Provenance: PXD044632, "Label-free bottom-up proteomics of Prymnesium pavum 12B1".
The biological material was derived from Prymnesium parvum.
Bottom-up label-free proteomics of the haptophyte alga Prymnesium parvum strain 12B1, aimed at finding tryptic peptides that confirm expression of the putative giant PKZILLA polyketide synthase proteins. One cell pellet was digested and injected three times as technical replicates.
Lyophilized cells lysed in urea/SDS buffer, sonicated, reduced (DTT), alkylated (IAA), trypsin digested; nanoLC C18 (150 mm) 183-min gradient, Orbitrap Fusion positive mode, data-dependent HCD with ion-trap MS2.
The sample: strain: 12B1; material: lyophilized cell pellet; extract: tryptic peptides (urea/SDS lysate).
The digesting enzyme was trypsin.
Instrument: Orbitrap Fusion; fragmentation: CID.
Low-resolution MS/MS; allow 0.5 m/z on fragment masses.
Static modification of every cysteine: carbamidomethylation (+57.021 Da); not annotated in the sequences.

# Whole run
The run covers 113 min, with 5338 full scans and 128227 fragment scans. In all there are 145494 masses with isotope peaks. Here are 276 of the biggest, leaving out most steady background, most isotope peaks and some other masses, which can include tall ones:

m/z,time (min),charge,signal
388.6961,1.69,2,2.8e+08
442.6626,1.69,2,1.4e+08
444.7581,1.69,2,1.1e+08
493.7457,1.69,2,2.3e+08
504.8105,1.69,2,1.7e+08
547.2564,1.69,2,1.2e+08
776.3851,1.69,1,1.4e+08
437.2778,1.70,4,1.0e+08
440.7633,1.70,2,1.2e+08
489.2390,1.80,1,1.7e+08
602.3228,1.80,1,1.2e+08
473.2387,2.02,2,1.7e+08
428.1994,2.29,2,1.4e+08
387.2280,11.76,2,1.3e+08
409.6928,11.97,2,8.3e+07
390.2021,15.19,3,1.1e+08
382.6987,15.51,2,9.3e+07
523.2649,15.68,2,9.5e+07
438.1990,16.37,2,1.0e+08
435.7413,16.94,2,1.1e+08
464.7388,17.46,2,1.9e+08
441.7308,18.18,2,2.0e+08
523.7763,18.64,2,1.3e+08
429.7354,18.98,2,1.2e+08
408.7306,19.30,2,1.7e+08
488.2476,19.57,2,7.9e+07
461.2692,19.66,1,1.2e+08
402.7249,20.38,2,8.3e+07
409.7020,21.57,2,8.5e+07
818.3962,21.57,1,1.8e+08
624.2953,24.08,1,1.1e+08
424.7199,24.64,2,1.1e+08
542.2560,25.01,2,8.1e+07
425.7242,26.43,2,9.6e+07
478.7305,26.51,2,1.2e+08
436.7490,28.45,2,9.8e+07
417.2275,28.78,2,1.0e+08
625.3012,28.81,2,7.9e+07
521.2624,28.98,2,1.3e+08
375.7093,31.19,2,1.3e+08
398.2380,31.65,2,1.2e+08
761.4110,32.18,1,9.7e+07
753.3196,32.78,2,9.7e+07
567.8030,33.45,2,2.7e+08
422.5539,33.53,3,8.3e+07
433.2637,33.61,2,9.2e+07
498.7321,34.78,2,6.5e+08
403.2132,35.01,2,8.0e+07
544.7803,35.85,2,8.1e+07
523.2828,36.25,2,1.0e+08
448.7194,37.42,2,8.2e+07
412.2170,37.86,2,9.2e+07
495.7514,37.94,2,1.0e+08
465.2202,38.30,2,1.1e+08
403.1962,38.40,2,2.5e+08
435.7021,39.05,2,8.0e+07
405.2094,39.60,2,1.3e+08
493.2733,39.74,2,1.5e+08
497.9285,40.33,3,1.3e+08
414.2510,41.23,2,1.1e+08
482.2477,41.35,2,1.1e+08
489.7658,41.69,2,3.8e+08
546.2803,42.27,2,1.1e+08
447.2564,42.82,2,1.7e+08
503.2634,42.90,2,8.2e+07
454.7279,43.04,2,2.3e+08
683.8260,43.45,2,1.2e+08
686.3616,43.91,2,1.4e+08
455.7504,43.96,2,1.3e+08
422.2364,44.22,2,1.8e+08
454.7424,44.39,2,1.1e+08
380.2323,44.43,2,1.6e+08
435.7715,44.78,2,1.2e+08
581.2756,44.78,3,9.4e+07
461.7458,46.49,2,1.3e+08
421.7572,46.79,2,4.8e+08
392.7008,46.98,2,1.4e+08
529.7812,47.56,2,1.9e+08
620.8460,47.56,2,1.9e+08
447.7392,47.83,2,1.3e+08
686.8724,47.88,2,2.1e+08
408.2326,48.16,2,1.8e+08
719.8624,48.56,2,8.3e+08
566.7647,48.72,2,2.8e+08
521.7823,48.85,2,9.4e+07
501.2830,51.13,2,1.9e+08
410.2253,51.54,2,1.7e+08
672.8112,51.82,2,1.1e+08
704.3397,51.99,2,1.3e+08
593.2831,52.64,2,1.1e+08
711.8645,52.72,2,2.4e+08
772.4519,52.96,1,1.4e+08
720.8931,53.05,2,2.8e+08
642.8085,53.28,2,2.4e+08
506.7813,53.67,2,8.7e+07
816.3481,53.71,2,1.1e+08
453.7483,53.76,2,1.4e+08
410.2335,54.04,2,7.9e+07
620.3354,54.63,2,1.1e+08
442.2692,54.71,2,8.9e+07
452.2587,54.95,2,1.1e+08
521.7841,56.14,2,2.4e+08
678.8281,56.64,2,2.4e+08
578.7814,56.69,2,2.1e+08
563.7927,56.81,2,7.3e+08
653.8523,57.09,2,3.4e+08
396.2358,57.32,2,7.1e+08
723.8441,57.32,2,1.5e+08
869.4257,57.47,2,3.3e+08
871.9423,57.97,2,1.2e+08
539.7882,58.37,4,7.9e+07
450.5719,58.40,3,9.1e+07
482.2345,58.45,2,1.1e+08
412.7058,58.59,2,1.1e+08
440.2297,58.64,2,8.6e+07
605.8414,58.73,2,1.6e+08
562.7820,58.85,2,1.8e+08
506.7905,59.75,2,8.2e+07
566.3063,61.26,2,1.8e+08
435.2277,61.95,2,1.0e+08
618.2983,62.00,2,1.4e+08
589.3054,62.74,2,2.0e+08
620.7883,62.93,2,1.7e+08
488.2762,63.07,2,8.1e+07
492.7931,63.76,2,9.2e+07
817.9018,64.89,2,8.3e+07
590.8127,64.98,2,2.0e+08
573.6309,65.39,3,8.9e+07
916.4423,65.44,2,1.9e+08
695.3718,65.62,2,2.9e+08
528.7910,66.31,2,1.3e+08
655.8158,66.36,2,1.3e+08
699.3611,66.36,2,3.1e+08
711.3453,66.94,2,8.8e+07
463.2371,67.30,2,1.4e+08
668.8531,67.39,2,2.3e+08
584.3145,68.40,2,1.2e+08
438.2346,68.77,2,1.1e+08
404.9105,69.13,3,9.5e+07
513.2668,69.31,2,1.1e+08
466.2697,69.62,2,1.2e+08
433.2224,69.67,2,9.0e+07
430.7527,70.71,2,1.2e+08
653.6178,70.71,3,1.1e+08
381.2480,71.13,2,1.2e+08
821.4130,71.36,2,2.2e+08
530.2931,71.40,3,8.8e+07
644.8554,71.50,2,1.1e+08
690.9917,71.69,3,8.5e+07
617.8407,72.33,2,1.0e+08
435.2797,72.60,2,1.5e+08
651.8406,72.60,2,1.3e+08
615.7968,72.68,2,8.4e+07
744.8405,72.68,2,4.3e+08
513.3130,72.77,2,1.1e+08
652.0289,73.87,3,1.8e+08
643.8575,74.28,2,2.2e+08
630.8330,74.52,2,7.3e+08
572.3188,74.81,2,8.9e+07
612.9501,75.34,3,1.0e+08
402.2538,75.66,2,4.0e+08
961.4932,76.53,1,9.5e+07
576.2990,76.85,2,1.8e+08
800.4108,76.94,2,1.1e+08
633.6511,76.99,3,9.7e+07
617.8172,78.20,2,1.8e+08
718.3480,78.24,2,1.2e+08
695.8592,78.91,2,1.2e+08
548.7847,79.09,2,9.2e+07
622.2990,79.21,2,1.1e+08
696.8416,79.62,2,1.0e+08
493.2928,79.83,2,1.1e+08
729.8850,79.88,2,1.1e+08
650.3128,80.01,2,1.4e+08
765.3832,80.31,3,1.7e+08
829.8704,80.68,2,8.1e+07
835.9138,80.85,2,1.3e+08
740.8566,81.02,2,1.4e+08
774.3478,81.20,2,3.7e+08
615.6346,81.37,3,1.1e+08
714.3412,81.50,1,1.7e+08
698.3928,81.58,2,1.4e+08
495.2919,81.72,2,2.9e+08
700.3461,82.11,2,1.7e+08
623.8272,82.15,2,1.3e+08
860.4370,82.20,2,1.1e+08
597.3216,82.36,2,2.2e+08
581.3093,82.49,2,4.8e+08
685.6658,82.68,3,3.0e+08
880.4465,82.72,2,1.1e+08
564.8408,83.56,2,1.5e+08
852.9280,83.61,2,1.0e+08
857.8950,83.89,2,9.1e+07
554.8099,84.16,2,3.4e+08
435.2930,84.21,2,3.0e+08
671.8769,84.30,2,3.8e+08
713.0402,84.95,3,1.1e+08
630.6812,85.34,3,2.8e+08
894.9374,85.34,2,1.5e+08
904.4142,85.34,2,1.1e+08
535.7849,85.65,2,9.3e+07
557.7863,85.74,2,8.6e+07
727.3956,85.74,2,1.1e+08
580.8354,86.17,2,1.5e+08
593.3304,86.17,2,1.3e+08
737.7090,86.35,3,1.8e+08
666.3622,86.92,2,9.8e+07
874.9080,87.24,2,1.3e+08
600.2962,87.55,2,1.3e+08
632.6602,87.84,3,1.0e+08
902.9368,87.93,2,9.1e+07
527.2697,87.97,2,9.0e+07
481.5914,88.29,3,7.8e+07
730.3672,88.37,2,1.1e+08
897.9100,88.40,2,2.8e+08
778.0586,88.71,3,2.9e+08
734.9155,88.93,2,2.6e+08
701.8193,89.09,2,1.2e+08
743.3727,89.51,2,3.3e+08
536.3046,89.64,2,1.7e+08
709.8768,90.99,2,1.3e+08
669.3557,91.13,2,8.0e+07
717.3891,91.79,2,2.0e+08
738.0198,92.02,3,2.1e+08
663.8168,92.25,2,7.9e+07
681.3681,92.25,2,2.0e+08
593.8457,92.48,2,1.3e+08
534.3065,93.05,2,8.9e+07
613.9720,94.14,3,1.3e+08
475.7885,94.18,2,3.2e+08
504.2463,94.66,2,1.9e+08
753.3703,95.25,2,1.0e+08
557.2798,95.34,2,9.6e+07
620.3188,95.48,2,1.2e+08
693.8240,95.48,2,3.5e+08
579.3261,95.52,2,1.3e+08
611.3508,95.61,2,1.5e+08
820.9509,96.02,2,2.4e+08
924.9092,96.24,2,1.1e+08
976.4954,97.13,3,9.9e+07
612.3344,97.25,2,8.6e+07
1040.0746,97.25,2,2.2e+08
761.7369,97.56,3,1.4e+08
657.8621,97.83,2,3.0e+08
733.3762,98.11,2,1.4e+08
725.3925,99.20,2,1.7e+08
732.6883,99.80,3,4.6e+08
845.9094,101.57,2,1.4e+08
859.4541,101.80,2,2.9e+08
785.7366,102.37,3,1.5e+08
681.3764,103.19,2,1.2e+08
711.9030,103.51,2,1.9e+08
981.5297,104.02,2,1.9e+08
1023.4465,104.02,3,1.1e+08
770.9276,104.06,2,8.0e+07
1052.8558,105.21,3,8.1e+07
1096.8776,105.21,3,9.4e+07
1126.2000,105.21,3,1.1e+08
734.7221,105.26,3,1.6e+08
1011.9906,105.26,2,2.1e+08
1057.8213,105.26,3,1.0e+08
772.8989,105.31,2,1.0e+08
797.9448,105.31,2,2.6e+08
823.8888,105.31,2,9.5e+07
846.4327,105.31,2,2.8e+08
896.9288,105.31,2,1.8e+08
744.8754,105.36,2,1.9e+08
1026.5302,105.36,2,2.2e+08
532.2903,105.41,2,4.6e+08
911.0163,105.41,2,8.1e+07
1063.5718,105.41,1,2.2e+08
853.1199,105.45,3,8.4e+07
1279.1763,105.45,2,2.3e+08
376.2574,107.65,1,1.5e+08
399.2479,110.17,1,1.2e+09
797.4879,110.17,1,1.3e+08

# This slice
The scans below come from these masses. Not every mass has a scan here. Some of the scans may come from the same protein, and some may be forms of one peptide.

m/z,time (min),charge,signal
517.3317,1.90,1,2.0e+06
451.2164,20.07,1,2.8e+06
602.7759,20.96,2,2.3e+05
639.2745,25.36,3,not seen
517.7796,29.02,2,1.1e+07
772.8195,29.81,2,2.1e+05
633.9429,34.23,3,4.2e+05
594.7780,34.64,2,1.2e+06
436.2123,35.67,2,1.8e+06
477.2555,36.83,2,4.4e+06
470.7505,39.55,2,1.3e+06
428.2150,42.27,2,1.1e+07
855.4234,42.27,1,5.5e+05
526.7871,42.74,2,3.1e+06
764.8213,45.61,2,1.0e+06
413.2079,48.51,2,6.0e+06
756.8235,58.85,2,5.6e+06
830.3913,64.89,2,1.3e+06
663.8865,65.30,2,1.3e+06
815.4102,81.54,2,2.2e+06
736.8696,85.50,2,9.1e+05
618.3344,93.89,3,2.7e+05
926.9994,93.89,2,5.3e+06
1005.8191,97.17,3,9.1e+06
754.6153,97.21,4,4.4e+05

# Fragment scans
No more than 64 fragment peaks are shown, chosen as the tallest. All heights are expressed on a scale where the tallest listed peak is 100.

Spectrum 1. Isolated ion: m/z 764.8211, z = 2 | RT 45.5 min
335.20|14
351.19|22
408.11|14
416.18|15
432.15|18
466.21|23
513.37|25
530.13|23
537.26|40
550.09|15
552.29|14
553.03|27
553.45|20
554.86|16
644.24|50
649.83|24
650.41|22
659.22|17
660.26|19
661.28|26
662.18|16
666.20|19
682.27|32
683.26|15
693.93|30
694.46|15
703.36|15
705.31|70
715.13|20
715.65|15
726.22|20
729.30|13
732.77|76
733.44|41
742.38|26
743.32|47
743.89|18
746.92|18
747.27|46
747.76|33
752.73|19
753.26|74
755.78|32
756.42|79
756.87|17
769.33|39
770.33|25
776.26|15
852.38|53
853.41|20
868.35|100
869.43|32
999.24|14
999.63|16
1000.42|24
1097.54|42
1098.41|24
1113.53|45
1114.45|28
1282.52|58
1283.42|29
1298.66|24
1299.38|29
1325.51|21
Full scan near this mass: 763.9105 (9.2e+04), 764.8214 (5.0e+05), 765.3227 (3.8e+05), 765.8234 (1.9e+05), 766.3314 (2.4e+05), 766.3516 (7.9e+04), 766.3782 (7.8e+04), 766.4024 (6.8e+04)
Putative peptide: VMGQNMVSESDM(ox)GK
Posterior probability: 85%
Lower-ranked matches: VMGQNM(ox)VSESDMGK, probability 10%
From: NAD-dependent epimerase/dehydratase domain-containing protein (AB1Y20_003681, A0AB34J5H8)
Peak annotations, assuming the first:
351.19,y3
466.21,y4
682.27,y6
769.33,y7
868.35,y8
1113.53,y10
1298.66,y12
649.83,y12^2+
416.18,b4
530.13,b5
661.28,b6
1325.51,b12
644.24,b6-NH3
742.38,b7-H2O
743.32,b7-NH3
755.78,parent-H2O^2+
683.26,y6 isotope
770.33,y7 isotope
869.43,y8 isotope
1114.45,y10 isotope

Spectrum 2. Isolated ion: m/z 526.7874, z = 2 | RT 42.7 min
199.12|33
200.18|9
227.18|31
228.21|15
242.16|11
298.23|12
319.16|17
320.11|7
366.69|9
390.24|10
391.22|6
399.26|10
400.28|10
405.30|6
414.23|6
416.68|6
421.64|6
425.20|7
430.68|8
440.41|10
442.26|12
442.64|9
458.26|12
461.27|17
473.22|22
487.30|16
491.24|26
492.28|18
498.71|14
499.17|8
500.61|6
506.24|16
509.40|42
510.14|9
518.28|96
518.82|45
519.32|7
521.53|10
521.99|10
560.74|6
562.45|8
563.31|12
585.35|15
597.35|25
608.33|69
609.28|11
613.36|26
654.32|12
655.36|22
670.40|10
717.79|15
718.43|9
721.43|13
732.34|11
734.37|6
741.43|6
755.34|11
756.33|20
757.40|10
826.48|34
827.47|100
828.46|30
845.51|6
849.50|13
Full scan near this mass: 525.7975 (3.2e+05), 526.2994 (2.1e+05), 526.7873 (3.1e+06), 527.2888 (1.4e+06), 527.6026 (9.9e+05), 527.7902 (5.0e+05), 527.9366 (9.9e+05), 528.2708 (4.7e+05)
Putative peptide: LLATYTAGSR
Posterior probability: 99%
From: Coatomer subunit epsilon (AB1Y20_017962, A0AB34JQQ5)
Peak annotations:
319.16,y3
390.24,y4
491.24,y5
654.32,y6
755.34,y7
826.48,y8
227.18,b2
298.23,b3
399.26,b4
562.45,b5
734.37,b7
473.22,y5-H2O
199.12,a2

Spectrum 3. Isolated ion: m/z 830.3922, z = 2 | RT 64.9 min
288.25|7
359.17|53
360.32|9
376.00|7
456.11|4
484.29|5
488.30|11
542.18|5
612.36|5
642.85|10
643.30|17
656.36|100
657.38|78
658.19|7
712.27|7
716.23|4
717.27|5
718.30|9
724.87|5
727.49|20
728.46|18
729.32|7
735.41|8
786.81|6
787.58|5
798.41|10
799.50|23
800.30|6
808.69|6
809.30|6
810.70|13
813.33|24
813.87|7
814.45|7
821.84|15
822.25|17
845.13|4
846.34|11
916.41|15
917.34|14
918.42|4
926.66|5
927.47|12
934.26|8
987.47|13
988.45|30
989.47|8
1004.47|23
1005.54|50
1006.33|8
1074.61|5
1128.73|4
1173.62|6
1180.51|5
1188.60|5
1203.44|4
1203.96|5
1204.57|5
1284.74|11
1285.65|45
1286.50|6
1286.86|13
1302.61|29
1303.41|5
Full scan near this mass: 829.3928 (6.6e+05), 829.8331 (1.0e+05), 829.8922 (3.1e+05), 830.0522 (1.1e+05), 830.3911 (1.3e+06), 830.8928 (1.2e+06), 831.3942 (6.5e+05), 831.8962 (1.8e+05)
Putative peptide: GFGNPNFQAAPAEPSR
Posterior probability: 99%
From: ENTH domain-containing protein (AB1Y20_004142, A0AB34J5W1)
Peak annotations:
488.30,y4
656.36,y6
727.49,y7
798.41,y8
1284.74,y12
643.30,y12^2+
1004.47,b10
542.18,y5-NH3
456.11,b5-NH3
717.27,b7-NH3
916.41,b9-NH3
987.47,b10-NH3
359.17,y3 or b4-NH3
822.25,parent-NH3^2+

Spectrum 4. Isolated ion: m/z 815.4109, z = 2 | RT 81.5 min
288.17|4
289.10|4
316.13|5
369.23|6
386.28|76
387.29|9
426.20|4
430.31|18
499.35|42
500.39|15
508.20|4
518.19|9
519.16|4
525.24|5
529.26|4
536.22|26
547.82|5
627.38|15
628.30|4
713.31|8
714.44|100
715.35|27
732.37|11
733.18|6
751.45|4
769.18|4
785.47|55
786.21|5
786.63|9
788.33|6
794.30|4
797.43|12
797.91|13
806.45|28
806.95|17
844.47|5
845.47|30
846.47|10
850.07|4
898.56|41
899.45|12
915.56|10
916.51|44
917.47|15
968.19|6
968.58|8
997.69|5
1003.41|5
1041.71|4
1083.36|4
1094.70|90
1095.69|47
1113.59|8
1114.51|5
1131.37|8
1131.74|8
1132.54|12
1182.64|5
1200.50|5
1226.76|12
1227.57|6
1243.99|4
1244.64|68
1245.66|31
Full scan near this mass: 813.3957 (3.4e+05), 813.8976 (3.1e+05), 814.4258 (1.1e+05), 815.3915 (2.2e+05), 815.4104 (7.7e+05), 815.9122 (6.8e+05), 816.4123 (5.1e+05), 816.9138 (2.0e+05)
Putative peptide: GFSDEPVLASQLPNR
Posterior probability: 99%
From: Uncharacterized protein (AB1Y20_005469, A0AB34J5W5)
Peak annotations:
289.10,y2
386.28,y3
499.35,y4
627.38,y5
714.44,y6
785.47,y7
898.56,y8
997.69,y9
1094.70,y10
547.82,y10^2+
536.22,b5
732.37,b7
845.47,b8
916.51,b9
1003.41,b10
1244.64,b12
369.23,y3-NH3
518.19,b5-H2O
1113.59,b11-H2O
508.20,a5
806.45,parent-H2O^2+
387.29,y3 isotope
500.39,y4 isotope
519.16,b5-H2O isotope
628.30,y5 isotope
715.35,y6 isotope
733.18,b7 isotope
846.47,b8 isotope
899.45,y8 isotope
917.47,b9 isotope
1095.69,y10 isotope
1245.66,b12 isotope

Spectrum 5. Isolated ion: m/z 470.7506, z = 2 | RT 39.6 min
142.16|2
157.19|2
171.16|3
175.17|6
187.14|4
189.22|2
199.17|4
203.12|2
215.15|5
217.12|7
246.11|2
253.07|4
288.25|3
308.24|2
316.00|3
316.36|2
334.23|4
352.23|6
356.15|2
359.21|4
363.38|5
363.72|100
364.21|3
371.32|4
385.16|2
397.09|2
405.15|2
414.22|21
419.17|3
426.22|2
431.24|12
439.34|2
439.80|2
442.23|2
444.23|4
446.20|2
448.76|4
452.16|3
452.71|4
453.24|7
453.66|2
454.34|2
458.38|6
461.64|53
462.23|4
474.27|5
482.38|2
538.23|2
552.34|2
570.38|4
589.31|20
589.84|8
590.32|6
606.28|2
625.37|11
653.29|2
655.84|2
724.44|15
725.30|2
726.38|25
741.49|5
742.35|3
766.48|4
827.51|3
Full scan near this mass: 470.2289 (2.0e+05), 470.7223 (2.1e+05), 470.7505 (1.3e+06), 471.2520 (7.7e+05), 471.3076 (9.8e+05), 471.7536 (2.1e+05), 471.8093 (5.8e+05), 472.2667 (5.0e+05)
Putative peptide: LTHDWIR
Posterior probability: 99%
From: NAD-dependent epimerase/dehydratase domain-containing protein (AB1Y20_003681, A0AB34J5H8)
Peak annotations:
175.17,y1
288.25,y2
474.27,y3
589.31,y4
726.38,y5
363.72,y5^2+
827.51,y6
414.22,y6^2+
215.15,b2
352.23,b3
653.29,b5
766.48,b6
334.23,b3-H2O
187.14,a2
625.37,a5
461.64,parent-H2O^2+

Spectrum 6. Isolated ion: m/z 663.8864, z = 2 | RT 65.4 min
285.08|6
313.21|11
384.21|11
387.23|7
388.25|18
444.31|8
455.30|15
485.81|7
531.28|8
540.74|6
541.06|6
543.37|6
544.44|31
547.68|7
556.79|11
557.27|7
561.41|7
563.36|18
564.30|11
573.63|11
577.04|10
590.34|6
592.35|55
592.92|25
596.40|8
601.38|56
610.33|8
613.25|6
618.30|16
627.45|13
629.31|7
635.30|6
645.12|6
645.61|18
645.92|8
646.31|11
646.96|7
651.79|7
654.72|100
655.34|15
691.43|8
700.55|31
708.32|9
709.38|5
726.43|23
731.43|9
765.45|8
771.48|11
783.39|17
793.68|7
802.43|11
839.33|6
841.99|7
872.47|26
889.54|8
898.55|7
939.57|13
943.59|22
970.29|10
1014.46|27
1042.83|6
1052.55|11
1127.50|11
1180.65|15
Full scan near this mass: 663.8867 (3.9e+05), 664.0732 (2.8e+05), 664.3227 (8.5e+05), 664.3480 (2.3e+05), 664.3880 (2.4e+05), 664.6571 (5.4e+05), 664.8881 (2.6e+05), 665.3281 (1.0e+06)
Putative peptide: VGQVATAVGGVLQK
Posterior probability: 99%
From: ENTH domain-containing protein (AB1Y20_004142, A0AB34J5W1)
Peak annotations:
388.25,y3
544.44,y5
601.38,y6
700.55,y7
771.48,y8
872.47,y9
943.59,y10
285.08,b3
384.21,b4
455.30,b5
627.45,b7
726.43,b8
783.39,b9
939.57,b11
1052.55,b12
1180.65,b13
577.04,y12-H2O^2+
610.33,b7-NH3
765.45,b9-H2O
654.72,parent-H2O^2+

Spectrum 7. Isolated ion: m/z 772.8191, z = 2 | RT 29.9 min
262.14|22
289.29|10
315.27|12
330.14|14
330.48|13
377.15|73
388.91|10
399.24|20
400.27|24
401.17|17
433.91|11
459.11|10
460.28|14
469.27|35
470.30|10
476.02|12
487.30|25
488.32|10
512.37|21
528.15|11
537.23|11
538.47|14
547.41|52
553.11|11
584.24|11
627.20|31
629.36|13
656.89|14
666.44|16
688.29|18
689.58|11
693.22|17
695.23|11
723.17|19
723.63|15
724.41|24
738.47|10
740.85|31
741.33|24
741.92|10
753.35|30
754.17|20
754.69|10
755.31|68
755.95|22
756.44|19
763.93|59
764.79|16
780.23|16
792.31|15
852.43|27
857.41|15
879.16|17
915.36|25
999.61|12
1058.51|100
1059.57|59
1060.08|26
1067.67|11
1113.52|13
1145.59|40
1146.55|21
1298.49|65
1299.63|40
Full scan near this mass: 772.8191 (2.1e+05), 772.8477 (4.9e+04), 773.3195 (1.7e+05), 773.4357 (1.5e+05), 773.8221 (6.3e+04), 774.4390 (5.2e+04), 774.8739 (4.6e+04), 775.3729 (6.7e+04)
Putative peptide: VM(ox)GQNM(ox)VSESDMGK
Posterior probability: 99%
From: NAD-dependent epimerase/dehydratase domain-containing protein (AB1Y20_003681, A0AB34J5H8)
Peak annotations:
537.23,y5
666.44,y6
753.35,y7
377.15,y7^2+
852.43,y8
999.61,y9
1113.52,y10
1298.49,y12
693.22,b6
792.31,b7
528.15,b5-H2O
763.93,parent-H2O^2+
1299.63,y12 isotope

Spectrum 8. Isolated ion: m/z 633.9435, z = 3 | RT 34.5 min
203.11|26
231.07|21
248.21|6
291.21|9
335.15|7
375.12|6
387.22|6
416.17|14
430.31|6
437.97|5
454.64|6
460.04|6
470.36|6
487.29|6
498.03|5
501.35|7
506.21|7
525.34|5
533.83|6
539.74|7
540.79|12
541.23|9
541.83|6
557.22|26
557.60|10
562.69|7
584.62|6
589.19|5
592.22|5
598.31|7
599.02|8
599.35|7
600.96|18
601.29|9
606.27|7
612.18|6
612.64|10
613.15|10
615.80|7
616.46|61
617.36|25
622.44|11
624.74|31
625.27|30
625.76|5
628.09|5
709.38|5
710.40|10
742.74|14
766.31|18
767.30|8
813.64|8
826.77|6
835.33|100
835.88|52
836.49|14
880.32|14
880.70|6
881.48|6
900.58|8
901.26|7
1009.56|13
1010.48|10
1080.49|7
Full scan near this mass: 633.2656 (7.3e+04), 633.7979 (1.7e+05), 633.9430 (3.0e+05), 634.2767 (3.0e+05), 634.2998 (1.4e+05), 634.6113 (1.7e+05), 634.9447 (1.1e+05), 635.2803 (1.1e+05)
Putative peptide: VMGQNM(ox)VSESDMGKDKQ
Posterior probability: 90%
From: NAD-dependent epimerase/dehydratase domain-containing protein (AB1Y20_003681, A0AB34J5H8)
Peak annotations:
454.64,y8^2+
562.69,y10^2+
612.64,y11^2+
742.74,y13^2+
835.33,y15^2+
557.60,y15^3+
600.96,y16^3+
231.07,b2
416.17,b4
501.35,y4-NH3
203.11,a2

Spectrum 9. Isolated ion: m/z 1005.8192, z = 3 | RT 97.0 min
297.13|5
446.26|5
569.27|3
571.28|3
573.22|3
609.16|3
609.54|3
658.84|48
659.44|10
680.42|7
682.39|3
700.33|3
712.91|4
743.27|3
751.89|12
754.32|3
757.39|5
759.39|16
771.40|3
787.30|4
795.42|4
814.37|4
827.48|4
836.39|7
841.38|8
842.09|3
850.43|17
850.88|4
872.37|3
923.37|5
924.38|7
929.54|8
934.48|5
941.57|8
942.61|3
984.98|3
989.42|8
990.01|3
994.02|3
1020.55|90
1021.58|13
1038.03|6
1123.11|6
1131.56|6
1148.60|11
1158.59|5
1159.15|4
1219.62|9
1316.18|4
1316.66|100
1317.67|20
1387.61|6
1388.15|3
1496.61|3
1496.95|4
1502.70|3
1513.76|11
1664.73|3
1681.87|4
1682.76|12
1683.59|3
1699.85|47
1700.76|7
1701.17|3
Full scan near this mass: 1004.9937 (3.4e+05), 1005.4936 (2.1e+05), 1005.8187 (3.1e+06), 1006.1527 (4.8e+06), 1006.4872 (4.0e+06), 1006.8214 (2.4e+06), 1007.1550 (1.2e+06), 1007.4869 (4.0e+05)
Putative peptide: QLTEDIAGLKEEDAWPAQPQDAYGLEK
Posterior probability: 99%
From: NAD-dependent epimerase/dehydratase domain-containing protein (AB1Y20_003681, A0AB34J5H8)
Peak annotations:
446.26,y4
680.42,y6
795.42,y7
1020.55,y9
1148.60,y10
1219.62,y11
1316.66,y12
658.84,y12^2+
1502.70,y13
751.89,y13^2+
1123.11,y20^2+
1158.59,y21^2+
1387.61,y25^2+
700.33,b6
771.40,b7
941.57,b9
1513.76,b14
757.39,b14^2+
1699.85,b15
850.43,b15^2+
934.48,b17^2+
1131.56,y10-NH3
569.27,b5-H2O
682.39,b6-H2O
754.32,b7-NH3
712.91,b13-H2O^2+
1681.87,b15-H2O
1682.76,b15-NH3
989.42,b18-H2O^2+
942.61,b9 isotope
1021.58,y9 isotope
1317.67,y12 isotope
1683.59,b15-NH3 isotope
1700.76,b15 isotope

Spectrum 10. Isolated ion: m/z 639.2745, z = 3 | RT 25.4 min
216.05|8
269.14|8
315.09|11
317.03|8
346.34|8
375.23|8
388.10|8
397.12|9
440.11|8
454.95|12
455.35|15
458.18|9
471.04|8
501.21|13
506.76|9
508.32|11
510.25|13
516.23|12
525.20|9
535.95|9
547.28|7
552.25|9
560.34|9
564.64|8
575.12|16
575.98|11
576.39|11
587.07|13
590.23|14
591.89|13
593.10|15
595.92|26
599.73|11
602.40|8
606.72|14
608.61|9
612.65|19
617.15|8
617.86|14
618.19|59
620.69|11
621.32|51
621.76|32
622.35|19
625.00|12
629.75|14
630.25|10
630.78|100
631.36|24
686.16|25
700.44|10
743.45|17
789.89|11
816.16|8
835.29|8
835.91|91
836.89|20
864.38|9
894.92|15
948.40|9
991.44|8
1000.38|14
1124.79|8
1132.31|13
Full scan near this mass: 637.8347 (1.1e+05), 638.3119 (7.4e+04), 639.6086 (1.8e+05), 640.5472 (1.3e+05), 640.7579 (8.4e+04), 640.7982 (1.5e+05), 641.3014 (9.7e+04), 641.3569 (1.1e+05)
Compared with scan 8, the neutral mass is about 15.99 Da heavier. Recurring here: scan 8's y8^2+, y11^2+ and y15^2+.
Putative peptide: VM(ox)GQNM(ox)VSESDMGKDKQ
Posterior probability: 85%
From: NAD-dependent epimerase/dehydratase domain-containing protein (AB1Y20_003681, A0AB34J5H8)
Peak annotations:
575.12,y5
454.95,y8^2+
612.65,y11^2+
686.16,y12^2+
835.29,y15^2+
440.11,b8^2+

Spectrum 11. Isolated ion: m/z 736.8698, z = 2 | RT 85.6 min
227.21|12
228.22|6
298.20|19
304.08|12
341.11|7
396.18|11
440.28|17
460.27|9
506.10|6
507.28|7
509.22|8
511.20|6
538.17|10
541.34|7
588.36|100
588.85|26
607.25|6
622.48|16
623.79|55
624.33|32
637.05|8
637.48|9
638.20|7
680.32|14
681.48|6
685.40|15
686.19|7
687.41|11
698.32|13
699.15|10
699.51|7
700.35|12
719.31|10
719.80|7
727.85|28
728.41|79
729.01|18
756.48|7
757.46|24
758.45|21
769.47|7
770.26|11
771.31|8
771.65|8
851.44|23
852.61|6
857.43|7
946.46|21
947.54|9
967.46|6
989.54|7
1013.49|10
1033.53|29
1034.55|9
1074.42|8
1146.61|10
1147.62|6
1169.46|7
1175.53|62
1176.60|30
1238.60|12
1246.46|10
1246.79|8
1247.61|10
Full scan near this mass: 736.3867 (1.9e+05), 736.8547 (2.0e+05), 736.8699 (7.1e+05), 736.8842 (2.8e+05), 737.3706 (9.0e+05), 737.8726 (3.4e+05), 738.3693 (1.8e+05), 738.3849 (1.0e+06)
Putative peptide: LLAPNIDVMSDER
Posterior probability: 99%
From: Protein kinase domain-containing protein (AB1Y20_000021, A0AB34K706)
Peak annotations:
304.08,y2
506.10,y4
637.48,y5
851.44,y7
1175.53,y10
588.36,y10^2+
1246.46,y11
623.79,y11^2+
680.32,y12^2+
227.21,b2
298.20,b3
509.22,b5
622.48,b6
967.46,b9
1169.46,b11
946.46,y8-H2O
719.31,y6-NH3 or b7-H2O
727.85,parent-H2O^2+
852.61,y7 isotope
947.54,y8-H2O isotope
1176.60,y10 isotope

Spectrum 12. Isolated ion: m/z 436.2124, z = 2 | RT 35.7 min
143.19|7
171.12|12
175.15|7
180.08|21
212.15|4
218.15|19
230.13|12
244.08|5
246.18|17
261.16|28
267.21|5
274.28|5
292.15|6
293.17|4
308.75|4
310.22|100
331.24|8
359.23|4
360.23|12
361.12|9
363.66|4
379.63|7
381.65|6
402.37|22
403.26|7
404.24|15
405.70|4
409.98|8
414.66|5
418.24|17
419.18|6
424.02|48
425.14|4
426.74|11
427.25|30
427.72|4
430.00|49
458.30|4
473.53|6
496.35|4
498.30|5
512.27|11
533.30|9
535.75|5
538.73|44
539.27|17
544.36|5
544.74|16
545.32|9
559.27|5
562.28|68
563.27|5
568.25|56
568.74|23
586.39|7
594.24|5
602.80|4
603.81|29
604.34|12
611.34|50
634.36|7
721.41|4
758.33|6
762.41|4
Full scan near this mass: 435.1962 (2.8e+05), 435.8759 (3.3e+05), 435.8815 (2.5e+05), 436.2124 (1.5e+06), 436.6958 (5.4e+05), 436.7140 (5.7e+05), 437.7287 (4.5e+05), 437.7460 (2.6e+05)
Putative peptide: LM(ox)VSDYK
Posterior probability: 99%
From: NAD-dependent epimerase/dehydratase domain-containing protein (AB1Y20_003681, A0AB34J5H8)
Peak annotations:
310.22,y2
512.27,y4
611.34,y5
758.33,y6
261.16,b2
360.23,b3
562.28,b5
292.15,y2-H2O
544.36,b5-H2O
427.25,parent-H2O^2+
563.27,b5 isotope

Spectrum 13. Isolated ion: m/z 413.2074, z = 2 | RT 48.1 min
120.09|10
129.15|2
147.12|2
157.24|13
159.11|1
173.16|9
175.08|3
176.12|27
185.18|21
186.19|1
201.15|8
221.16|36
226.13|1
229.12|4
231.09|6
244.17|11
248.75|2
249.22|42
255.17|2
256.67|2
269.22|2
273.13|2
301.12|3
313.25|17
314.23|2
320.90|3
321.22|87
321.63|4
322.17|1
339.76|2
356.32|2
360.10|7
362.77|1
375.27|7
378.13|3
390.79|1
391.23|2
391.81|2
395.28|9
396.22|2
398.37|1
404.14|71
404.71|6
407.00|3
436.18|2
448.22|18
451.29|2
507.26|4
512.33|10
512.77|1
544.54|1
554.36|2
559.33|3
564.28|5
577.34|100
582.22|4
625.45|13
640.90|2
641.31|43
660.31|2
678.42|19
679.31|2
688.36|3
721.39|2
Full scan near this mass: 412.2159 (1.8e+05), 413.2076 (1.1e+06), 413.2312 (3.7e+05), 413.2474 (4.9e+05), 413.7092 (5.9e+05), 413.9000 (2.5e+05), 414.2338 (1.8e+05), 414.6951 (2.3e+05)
Putative peptide: FTEGFPK
Posterior probability: 99%
From: NAD-dependent epimerase/dehydratase domain-containing protein (AB1Y20_003681, A0AB34J5H8)
Peak annotations:
147.12,y1
244.17,y2
391.23,y3
448.22,y4
577.34,y5
678.42,y6
339.76,y6^2+
249.22,b2
378.13,b3
582.22,b5
679.31,b6
129.15,y1-H2O
559.33,y5-H2O
231.09,b2-H2O
360.10,b3-H2O
564.28,b5-H2O
221.16,a2
404.14,parent-H2O^2+

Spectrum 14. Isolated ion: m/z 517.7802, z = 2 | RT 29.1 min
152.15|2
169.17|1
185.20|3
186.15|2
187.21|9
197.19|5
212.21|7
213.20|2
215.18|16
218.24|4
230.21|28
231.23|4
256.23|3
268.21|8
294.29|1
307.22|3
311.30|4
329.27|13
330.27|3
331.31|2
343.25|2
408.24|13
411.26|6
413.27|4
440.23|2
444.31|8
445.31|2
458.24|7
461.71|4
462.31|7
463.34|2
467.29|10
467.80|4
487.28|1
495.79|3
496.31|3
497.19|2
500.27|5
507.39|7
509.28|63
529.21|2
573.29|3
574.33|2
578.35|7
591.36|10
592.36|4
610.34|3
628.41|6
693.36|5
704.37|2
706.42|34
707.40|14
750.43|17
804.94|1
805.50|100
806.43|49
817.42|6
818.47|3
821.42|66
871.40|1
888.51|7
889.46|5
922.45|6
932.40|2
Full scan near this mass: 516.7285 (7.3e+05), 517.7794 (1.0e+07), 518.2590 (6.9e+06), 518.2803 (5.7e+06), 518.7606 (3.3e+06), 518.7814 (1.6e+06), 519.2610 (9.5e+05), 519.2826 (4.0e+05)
Putative peptide: TKVDEMIAK
Posterior probability: 99%
From: NAD-dependent epimerase/dehydratase domain-containing protein (AB1Y20_003681, A0AB34J5H8)
Peak annotations:
218.24,y2
462.31,y4
591.36,y5
706.42,y6
805.50,y7
467.29,y8^2+
230.21,b2
329.27,b3
444.31,b4
704.37,b6
817.42,b7
888.51,b8
212.21,b2-H2O
311.30,b3-H2O
463.34,y4 isotope
592.36,y5 isotope
707.40,y6 isotope
806.43,y7 isotope
818.47,b7 isotope

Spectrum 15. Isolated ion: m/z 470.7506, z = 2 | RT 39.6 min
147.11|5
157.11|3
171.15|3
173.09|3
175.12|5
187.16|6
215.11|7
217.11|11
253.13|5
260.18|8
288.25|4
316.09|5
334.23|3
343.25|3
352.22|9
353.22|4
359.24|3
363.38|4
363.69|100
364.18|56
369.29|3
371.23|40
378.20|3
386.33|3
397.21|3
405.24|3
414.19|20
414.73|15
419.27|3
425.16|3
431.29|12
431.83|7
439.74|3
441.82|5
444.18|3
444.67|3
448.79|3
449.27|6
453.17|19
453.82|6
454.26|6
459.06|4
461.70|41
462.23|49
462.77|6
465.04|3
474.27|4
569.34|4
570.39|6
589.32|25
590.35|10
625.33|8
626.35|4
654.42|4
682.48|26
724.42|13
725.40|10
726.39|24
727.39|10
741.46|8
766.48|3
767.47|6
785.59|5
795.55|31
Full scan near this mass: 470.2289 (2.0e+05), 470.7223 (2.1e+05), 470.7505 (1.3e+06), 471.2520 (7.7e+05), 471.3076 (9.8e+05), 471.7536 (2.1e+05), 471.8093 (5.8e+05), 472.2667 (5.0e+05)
The same precursor as scan 5 and at about the same time. The peaks in common include scan 5's b6, y1, y2, y3, y4, y5, y5^2+ and y6^2+.
Putative peptide: LTHDWIR
Posterior probability: 99%
From: NAD-dependent epimerase/dehydratase domain-containing protein (AB1Y20_003681, A0AB34J5H8)
Peak annotations:
175.12,y1
288.25,y2
474.27,y3
589.32,y4
726.39,y5
363.69,y5^2+
414.19,y6^2+
215.11,b2
352.22,b3
766.48,b6
157.11,y1-H2O
334.23,b3-H2O
449.27,b4-H2O
187.16,a2
625.33,a5
462.23,parent-H2O^2+
590.35,y4 isotope
727.39,y5 isotope

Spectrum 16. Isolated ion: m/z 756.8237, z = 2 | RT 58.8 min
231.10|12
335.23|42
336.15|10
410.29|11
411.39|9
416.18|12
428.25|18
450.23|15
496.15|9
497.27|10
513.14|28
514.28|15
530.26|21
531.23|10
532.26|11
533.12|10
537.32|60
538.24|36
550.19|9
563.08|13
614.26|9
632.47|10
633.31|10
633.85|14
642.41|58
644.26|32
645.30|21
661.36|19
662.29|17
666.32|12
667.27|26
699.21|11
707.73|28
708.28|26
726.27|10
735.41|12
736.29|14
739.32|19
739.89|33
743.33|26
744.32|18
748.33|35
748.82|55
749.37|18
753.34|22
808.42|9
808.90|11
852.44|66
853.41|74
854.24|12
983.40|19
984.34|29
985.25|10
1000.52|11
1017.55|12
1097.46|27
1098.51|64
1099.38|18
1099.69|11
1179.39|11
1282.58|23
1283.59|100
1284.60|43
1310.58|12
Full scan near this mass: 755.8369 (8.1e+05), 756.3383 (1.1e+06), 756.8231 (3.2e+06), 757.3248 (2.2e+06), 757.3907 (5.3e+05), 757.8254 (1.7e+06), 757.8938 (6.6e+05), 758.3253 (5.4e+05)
Against scan 1, the neutral mass is about 15.99 Da lighter. Recurring here: that scan's b4, b5 and b6. Shifted by that mass: that scan's y3 to 335.23, y4 to 450.23, y6 to 666.32, y7 to 753.34, y8 to 852.44.
Putative peptide: VMGQNMVSESDMGK
Posterior probability: 99%
From: NAD-dependent epimerase/dehydratase domain-containing protein (AB1Y20_003681, A0AB34J5H8)
Peak annotations:
335.23,y3
450.23,y4
537.32,y5
666.32,y6
753.34,y7
852.44,y8
983.40,y9
1097.46,y10
1282.58,y12
231.10,b2
416.18,b4
530.26,b5
661.36,b6
736.29,y7-NH3
644.26,b6-NH3
743.33,b7-NH3
633.31,a6

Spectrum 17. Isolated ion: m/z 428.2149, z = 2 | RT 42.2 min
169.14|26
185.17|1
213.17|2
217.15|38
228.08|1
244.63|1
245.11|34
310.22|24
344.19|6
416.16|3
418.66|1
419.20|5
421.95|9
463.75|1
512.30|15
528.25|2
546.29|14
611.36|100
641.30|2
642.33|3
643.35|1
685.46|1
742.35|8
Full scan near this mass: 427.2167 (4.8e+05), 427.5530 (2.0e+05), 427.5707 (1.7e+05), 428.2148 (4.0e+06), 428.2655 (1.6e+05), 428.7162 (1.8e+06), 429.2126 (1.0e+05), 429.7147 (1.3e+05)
Compared with scan 12, the neutral mass is about 16.00 Da lighter. Recurring here: that scan's y2, y4 and y5. Shifted by that mass: that scan's b2 to 245.11, b3 to 344.19, b5 to 546.29, y6 to 742.35.
Putative peptide: LMVSDYK
Posterior probability: 99%
From: NAD-dependent epimerase/dehydratase domain-containing protein (AB1Y20_003681, A0AB34J5H8)
Peak annotations:
310.22,y2
512.30,y4
611.36,y5
742.35,y6
245.11,b2
344.19,b3
546.29,b5
528.25,b5-H2O
217.15,a2
419.20,parent-H2O^2+

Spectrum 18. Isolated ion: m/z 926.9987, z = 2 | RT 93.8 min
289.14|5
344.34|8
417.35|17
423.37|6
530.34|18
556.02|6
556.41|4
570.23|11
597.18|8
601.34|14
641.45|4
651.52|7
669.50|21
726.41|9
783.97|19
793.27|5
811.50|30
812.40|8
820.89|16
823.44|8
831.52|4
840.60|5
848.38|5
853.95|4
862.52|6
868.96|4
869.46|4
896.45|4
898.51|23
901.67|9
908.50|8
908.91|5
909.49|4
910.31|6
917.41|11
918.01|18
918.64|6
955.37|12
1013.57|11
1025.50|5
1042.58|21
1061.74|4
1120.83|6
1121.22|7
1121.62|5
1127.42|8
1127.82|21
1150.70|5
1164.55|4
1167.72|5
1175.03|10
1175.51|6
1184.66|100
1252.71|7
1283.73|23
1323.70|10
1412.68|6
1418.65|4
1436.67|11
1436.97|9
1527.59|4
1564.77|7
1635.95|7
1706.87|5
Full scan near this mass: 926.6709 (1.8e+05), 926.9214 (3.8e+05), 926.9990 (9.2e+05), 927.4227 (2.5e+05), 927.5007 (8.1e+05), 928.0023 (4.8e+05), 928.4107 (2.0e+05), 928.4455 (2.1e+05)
Putative peptide: LVLDEVGNDSPLALQAAK
Posterior probability: 99%
From: Coatomer subunit epsilon (AB1Y20_017962, A0AB34JQQ5)
Peak annotations:
289.14,y3
417.35,y4
530.34,y5
601.34,y6
811.50,y8
898.51,y9
1013.57,y10
1127.82,y11
1184.66,y12
1283.73,y13
1412.68,y14
1527.59,y15
820.89,y16^2+
570.23,b5
669.50,b6
726.41,b7
840.60,b8
955.37,b9
1042.58,b10
1252.71,b12
1323.70,b13
1436.67,b14
1564.77,b15
1635.95,b16
1706.87,b17
1167.72,y12-NH3
423.37,b4-H2O
651.52,b6-H2O
823.44,b8-NH3
1025.50,b10-NH3
1418.65,b14-H2O
641.45,a6
918.01,parent-H2O^2+

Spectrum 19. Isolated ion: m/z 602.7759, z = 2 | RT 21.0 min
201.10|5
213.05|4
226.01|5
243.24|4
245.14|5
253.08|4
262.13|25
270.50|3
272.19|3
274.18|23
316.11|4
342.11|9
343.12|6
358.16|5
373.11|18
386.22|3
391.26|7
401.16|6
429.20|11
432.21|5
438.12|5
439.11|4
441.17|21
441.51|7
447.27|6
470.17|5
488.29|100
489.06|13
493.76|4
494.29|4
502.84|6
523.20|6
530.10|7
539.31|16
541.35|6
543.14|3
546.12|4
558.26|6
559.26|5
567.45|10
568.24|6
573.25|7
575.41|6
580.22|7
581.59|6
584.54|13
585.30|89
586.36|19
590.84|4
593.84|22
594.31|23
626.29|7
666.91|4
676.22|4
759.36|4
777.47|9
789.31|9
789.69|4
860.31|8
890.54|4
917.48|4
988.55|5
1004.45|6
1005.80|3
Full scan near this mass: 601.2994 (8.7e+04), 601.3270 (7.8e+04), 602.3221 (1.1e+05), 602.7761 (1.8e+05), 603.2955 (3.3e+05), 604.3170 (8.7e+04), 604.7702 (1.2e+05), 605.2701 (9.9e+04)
Putative peptide: ISSGAYSTGSM(ox)K
Posterior probability: 90%
From: ENTH domain-containing protein (AB1Y20_004142, A0AB34J5W1)
Peak annotations:
438.12,y4
539.31,y5
626.29,y6
789.31,y7
860.31,y8
917.48,y9
1004.45,y10
201.10,b2
593.84,parent-H2O^2+

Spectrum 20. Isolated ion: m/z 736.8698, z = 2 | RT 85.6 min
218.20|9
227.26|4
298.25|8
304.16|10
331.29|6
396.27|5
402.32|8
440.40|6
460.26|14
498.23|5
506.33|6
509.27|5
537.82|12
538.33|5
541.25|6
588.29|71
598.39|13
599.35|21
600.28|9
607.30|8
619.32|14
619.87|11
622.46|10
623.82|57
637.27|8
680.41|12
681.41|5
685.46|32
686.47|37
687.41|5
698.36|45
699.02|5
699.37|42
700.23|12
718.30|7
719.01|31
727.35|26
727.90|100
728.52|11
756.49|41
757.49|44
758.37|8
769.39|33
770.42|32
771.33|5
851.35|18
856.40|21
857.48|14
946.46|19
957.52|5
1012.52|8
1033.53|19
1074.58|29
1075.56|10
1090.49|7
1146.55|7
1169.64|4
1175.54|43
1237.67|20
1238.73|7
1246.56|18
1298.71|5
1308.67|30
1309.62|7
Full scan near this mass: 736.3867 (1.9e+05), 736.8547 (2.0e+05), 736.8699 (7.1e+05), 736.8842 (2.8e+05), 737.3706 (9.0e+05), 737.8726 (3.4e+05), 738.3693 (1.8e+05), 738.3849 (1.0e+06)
Same precursor as scan 11 and at about the same time. Recurring here: scan 11's y4, y5, y7, y10, y10^2+, y11, y11^2+ and y12^2+.
Putative peptide: LLAPNIDVMSDER
Posterior probability: 99%
From: Protein kinase domain-containing protein (AB1Y20_000021, A0AB34K706)
Peak annotations:
304.16,y2
506.33,y4
637.27,y5
851.35,y7
1175.54,y10
588.29,y10^2+
1246.56,y11
623.82,y11^2+
680.41,y12^2+
227.26,b2
298.25,b3
509.27,b5
622.46,b6
1169.64,b11
1298.71,b12
619.32,y5-H2O
718.30,y6-H2O
946.46,y8-H2O
727.90,parent-H2O^2+

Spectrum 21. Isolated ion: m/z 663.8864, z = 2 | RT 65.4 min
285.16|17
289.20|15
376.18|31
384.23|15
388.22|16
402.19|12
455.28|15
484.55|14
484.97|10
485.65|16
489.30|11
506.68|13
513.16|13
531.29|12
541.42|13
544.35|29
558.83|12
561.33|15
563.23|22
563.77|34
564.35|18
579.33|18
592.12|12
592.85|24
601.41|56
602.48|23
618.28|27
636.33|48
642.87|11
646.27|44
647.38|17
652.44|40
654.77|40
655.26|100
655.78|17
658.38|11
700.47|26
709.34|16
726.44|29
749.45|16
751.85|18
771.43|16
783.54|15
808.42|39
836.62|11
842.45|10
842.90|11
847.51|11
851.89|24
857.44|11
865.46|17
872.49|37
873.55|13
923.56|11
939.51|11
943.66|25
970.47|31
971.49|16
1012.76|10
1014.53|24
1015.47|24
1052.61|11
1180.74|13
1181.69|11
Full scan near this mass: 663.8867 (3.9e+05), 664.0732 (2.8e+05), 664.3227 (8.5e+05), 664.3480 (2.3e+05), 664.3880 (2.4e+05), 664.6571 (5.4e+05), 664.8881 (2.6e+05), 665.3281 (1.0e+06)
Same precursor as scan 6 and at about the same time. The peaks in common include that scan's b13, y3, y5, y6, y7, y8, y9 and y10.
Putative peptide: VGQVATAVGGVLQK
Posterior probability: 99%
From: ENTH domain-containing protein (AB1Y20_004142, A0AB34J5W1)
Peak annotations:
388.22,y3
544.35,y5
601.41,y6
700.47,y7
771.43,y8
872.49,y9
943.66,y10
285.16,b3
384.23,b4
455.28,b5
726.44,b8
783.54,b9
939.51,b11
1052.61,b12
1180.74,b13
655.26,parent-H2O^2+
602.48,y6 isotope
873.55,y9 isotope
1181.69,b13 isotope

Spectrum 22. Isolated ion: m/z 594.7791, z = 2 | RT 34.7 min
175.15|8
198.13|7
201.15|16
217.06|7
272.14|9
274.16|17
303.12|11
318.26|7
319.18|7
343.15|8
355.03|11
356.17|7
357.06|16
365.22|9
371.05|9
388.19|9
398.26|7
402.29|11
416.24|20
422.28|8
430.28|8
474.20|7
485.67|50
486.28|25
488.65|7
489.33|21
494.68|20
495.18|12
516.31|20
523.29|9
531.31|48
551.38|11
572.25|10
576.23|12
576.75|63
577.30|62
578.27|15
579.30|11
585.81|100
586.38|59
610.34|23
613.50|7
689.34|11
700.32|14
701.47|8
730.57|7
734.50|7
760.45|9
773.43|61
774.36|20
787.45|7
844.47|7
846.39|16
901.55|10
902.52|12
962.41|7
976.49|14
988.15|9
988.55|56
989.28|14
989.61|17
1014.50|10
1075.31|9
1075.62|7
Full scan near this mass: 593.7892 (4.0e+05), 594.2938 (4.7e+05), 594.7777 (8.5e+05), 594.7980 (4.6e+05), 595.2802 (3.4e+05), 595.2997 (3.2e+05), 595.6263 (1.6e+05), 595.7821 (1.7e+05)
Relative to scan 19, the neutral mass is about 15.99 Da lighter. The peaks in common include scan 19's b2. Moved by the same mass: scan 19's y4 to 422.28, y5 to 523.29, y6 to 610.34, y7 to 773.43, y8 to 844.47.
Putative peptide: ISSGAYSTGSMK
Posterior probability: 99%
From: ENTH domain-containing protein (AB1Y20_004142, A0AB34J5W1)
Peak annotations:
365.22,y3
422.28,y4
523.29,y5
610.34,y6
773.43,y7
844.47,y8
901.55,y9
988.55,y10
494.68,y10^2+
1075.62,y11
201.15,b2
416.24,b5
398.26,b5-H2O
388.19,a5
1014.50,a11
585.81,parent-H2O^2+
774.36,y7 isotope

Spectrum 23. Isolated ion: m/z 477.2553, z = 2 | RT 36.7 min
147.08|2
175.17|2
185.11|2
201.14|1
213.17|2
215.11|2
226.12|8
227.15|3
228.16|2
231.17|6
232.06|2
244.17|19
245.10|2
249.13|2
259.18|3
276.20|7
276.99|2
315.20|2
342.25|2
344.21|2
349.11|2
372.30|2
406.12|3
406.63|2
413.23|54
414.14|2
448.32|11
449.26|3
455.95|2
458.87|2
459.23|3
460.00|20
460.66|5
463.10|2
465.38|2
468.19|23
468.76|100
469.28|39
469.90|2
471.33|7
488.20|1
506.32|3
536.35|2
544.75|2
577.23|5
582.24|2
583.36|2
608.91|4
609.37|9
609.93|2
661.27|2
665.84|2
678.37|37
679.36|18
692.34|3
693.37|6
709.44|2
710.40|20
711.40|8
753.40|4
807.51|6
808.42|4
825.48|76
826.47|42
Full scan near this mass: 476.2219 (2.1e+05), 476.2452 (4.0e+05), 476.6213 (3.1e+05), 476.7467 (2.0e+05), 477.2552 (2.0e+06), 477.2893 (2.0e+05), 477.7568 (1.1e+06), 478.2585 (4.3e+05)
Against scan 13, this peptide measures about 128.10 Da heavier. Recurring here: that scan's y1, y2, y4 and y6. Shifted by that mass: scan 13's b3 to 506.32 (b4 here), b5 to 710.40 (b6 here).
Putative peptide: KFTEGFPK
Posterior probability: 99%
From: NAD-dependent epimerase/dehydratase domain-containing protein (AB1Y20_003681, A0AB34J5H8)
Peak annotations:
147.08,y1
244.17,y2
448.32,y4
678.37,y6
825.48,y7
413.23,y7^2+
276.20,b2
506.32,b4
710.40,b6
226.12,y2-H2O
259.18,b2-NH3
692.34,b6-H2O
693.37,b6-NH3
468.19,parent-H2O^2+
449.26,y4 isotope
679.36,y6 isotope
711.40,b6 isotope
826.47,y7 isotope

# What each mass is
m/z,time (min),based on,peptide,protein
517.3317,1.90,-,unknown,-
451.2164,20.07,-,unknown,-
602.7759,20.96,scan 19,ISSGAYSTGSM(ox)K,ENTH domain-containing protein (A0AB34J5W1)
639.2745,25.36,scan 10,VM(ox)GQNM(ox)VSESDMGKDKQ,NAD-dependent epimerase/dehydratase domain-containing protein (A0AB34J5H8)
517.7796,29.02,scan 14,TKVDEMIAK,NAD-dependent epimerase/dehydratase domain-containing protein (A0AB34J5H8)
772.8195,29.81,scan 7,VM(ox)GQNM(ox)VSESDMGK,NAD-dependent epimerase/dehydratase domain-containing protein (A0AB34J5H8)
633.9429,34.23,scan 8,VMGQNM(ox)VSESDMGKDKQ,NAD-dependent epimerase/dehydratase domain-containing protein (A0AB34J5H8)
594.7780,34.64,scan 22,ISSGAYSTGSMK,ENTH domain-containing protein (A0AB34J5W1)
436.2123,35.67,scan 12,LM(ox)VSDYK,NAD-dependent epimerase/dehydratase domain-containing protein (A0AB34J5H8)
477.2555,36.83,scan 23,KFTEGFPK,NAD-dependent epimerase/dehydratase domain-containing protein (A0AB34J5H8)
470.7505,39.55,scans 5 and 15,LTHDWIR,NAD-dependent epimerase/dehydratase domain-containing protein (A0AB34J5H8)
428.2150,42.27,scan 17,LMVSDYK,NAD-dependent epimerase/dehydratase domain-containing protein (A0AB34J5H8)
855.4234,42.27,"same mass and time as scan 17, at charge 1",LMVSDYK,NAD-dependent epimerase/dehydratase domain-containing protein (A0AB34J5H8)
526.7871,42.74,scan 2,LLATYTAGSR,Coatomer subunit epsilon (A0AB34JQQ5)
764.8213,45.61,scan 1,VMGQNMVSESDM(ox)GK (site uncertain),NAD-dependent epimerase/dehydratase domain-containing protein (A0AB34J5H8)
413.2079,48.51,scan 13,FTEGFPK,NAD-dependent epimerase/dehydratase domain-containing protein (A0AB34J5H8)
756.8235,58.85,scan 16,VMGQNMVSESDMGK,NAD-dependent epimerase/dehydratase domain-containing protein (A0AB34J5H8)
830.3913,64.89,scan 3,GFGNPNFQAAPAEPSR,ENTH domain-containing protein (A0AB34J5W1)
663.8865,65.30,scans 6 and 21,VGQVATAVGGVLQK,ENTH domain-containing protein (A0AB34J5W1)
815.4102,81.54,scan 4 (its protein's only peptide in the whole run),GFSDEPVLASQLPNR,Uncharacterized protein (A0AB34J5W5) (rests on one peptide)
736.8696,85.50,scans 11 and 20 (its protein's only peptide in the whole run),LLAPNIDVMSDER,Protein kinase domain-containing protein (A0AB34K706) (rests on one peptide)
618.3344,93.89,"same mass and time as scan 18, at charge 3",LVLDEVGNDSPLALQAAK,Coatomer subunit epsilon (A0AB34JQQ5)
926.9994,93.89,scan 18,LVLDEVGNDSPLALQAAK,Coatomer subunit epsilon (A0AB34JQQ5)
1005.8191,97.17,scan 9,QLTEDIAGLKEEDAWPAQPQDAYGLEK,NAD-dependent epimerase/dehydratase domain-containing protein (A0AB34J5H8)
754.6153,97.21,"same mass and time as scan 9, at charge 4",QLTEDIAGLKEEDAWPAQPQDAYGLEK,NAD-dependent epimerase/dehydratase domain-containing protein (A0AB34J5H8)

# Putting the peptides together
- Scans 1, 5, 7, 8, 9, 10, 12, 13, 14, 15, 16, 17 and 23: 8 peptides of NAD-dependent epimerase/dehydratase domain-containing protein (AB1Y20_003681, A0AB34J5H8). These scans cover residues 10-17, 142-168, 248-254, 321-336 and 348-364 of its 364 residues.
- Scans 2 and 18: 2 peptides of Coatomer subunit epsilon (AB1Y20_017962, A0AB34JQQ5). These scans cover residues 52-79 of its 298 residues.
- Scans 3, 6, 19, 21 and 22: 3 peptides of ENTH domain-containing protein (AB1Y20_004142, A0AB34J5W1). These scans cover residues 171-212 of its 749 residues.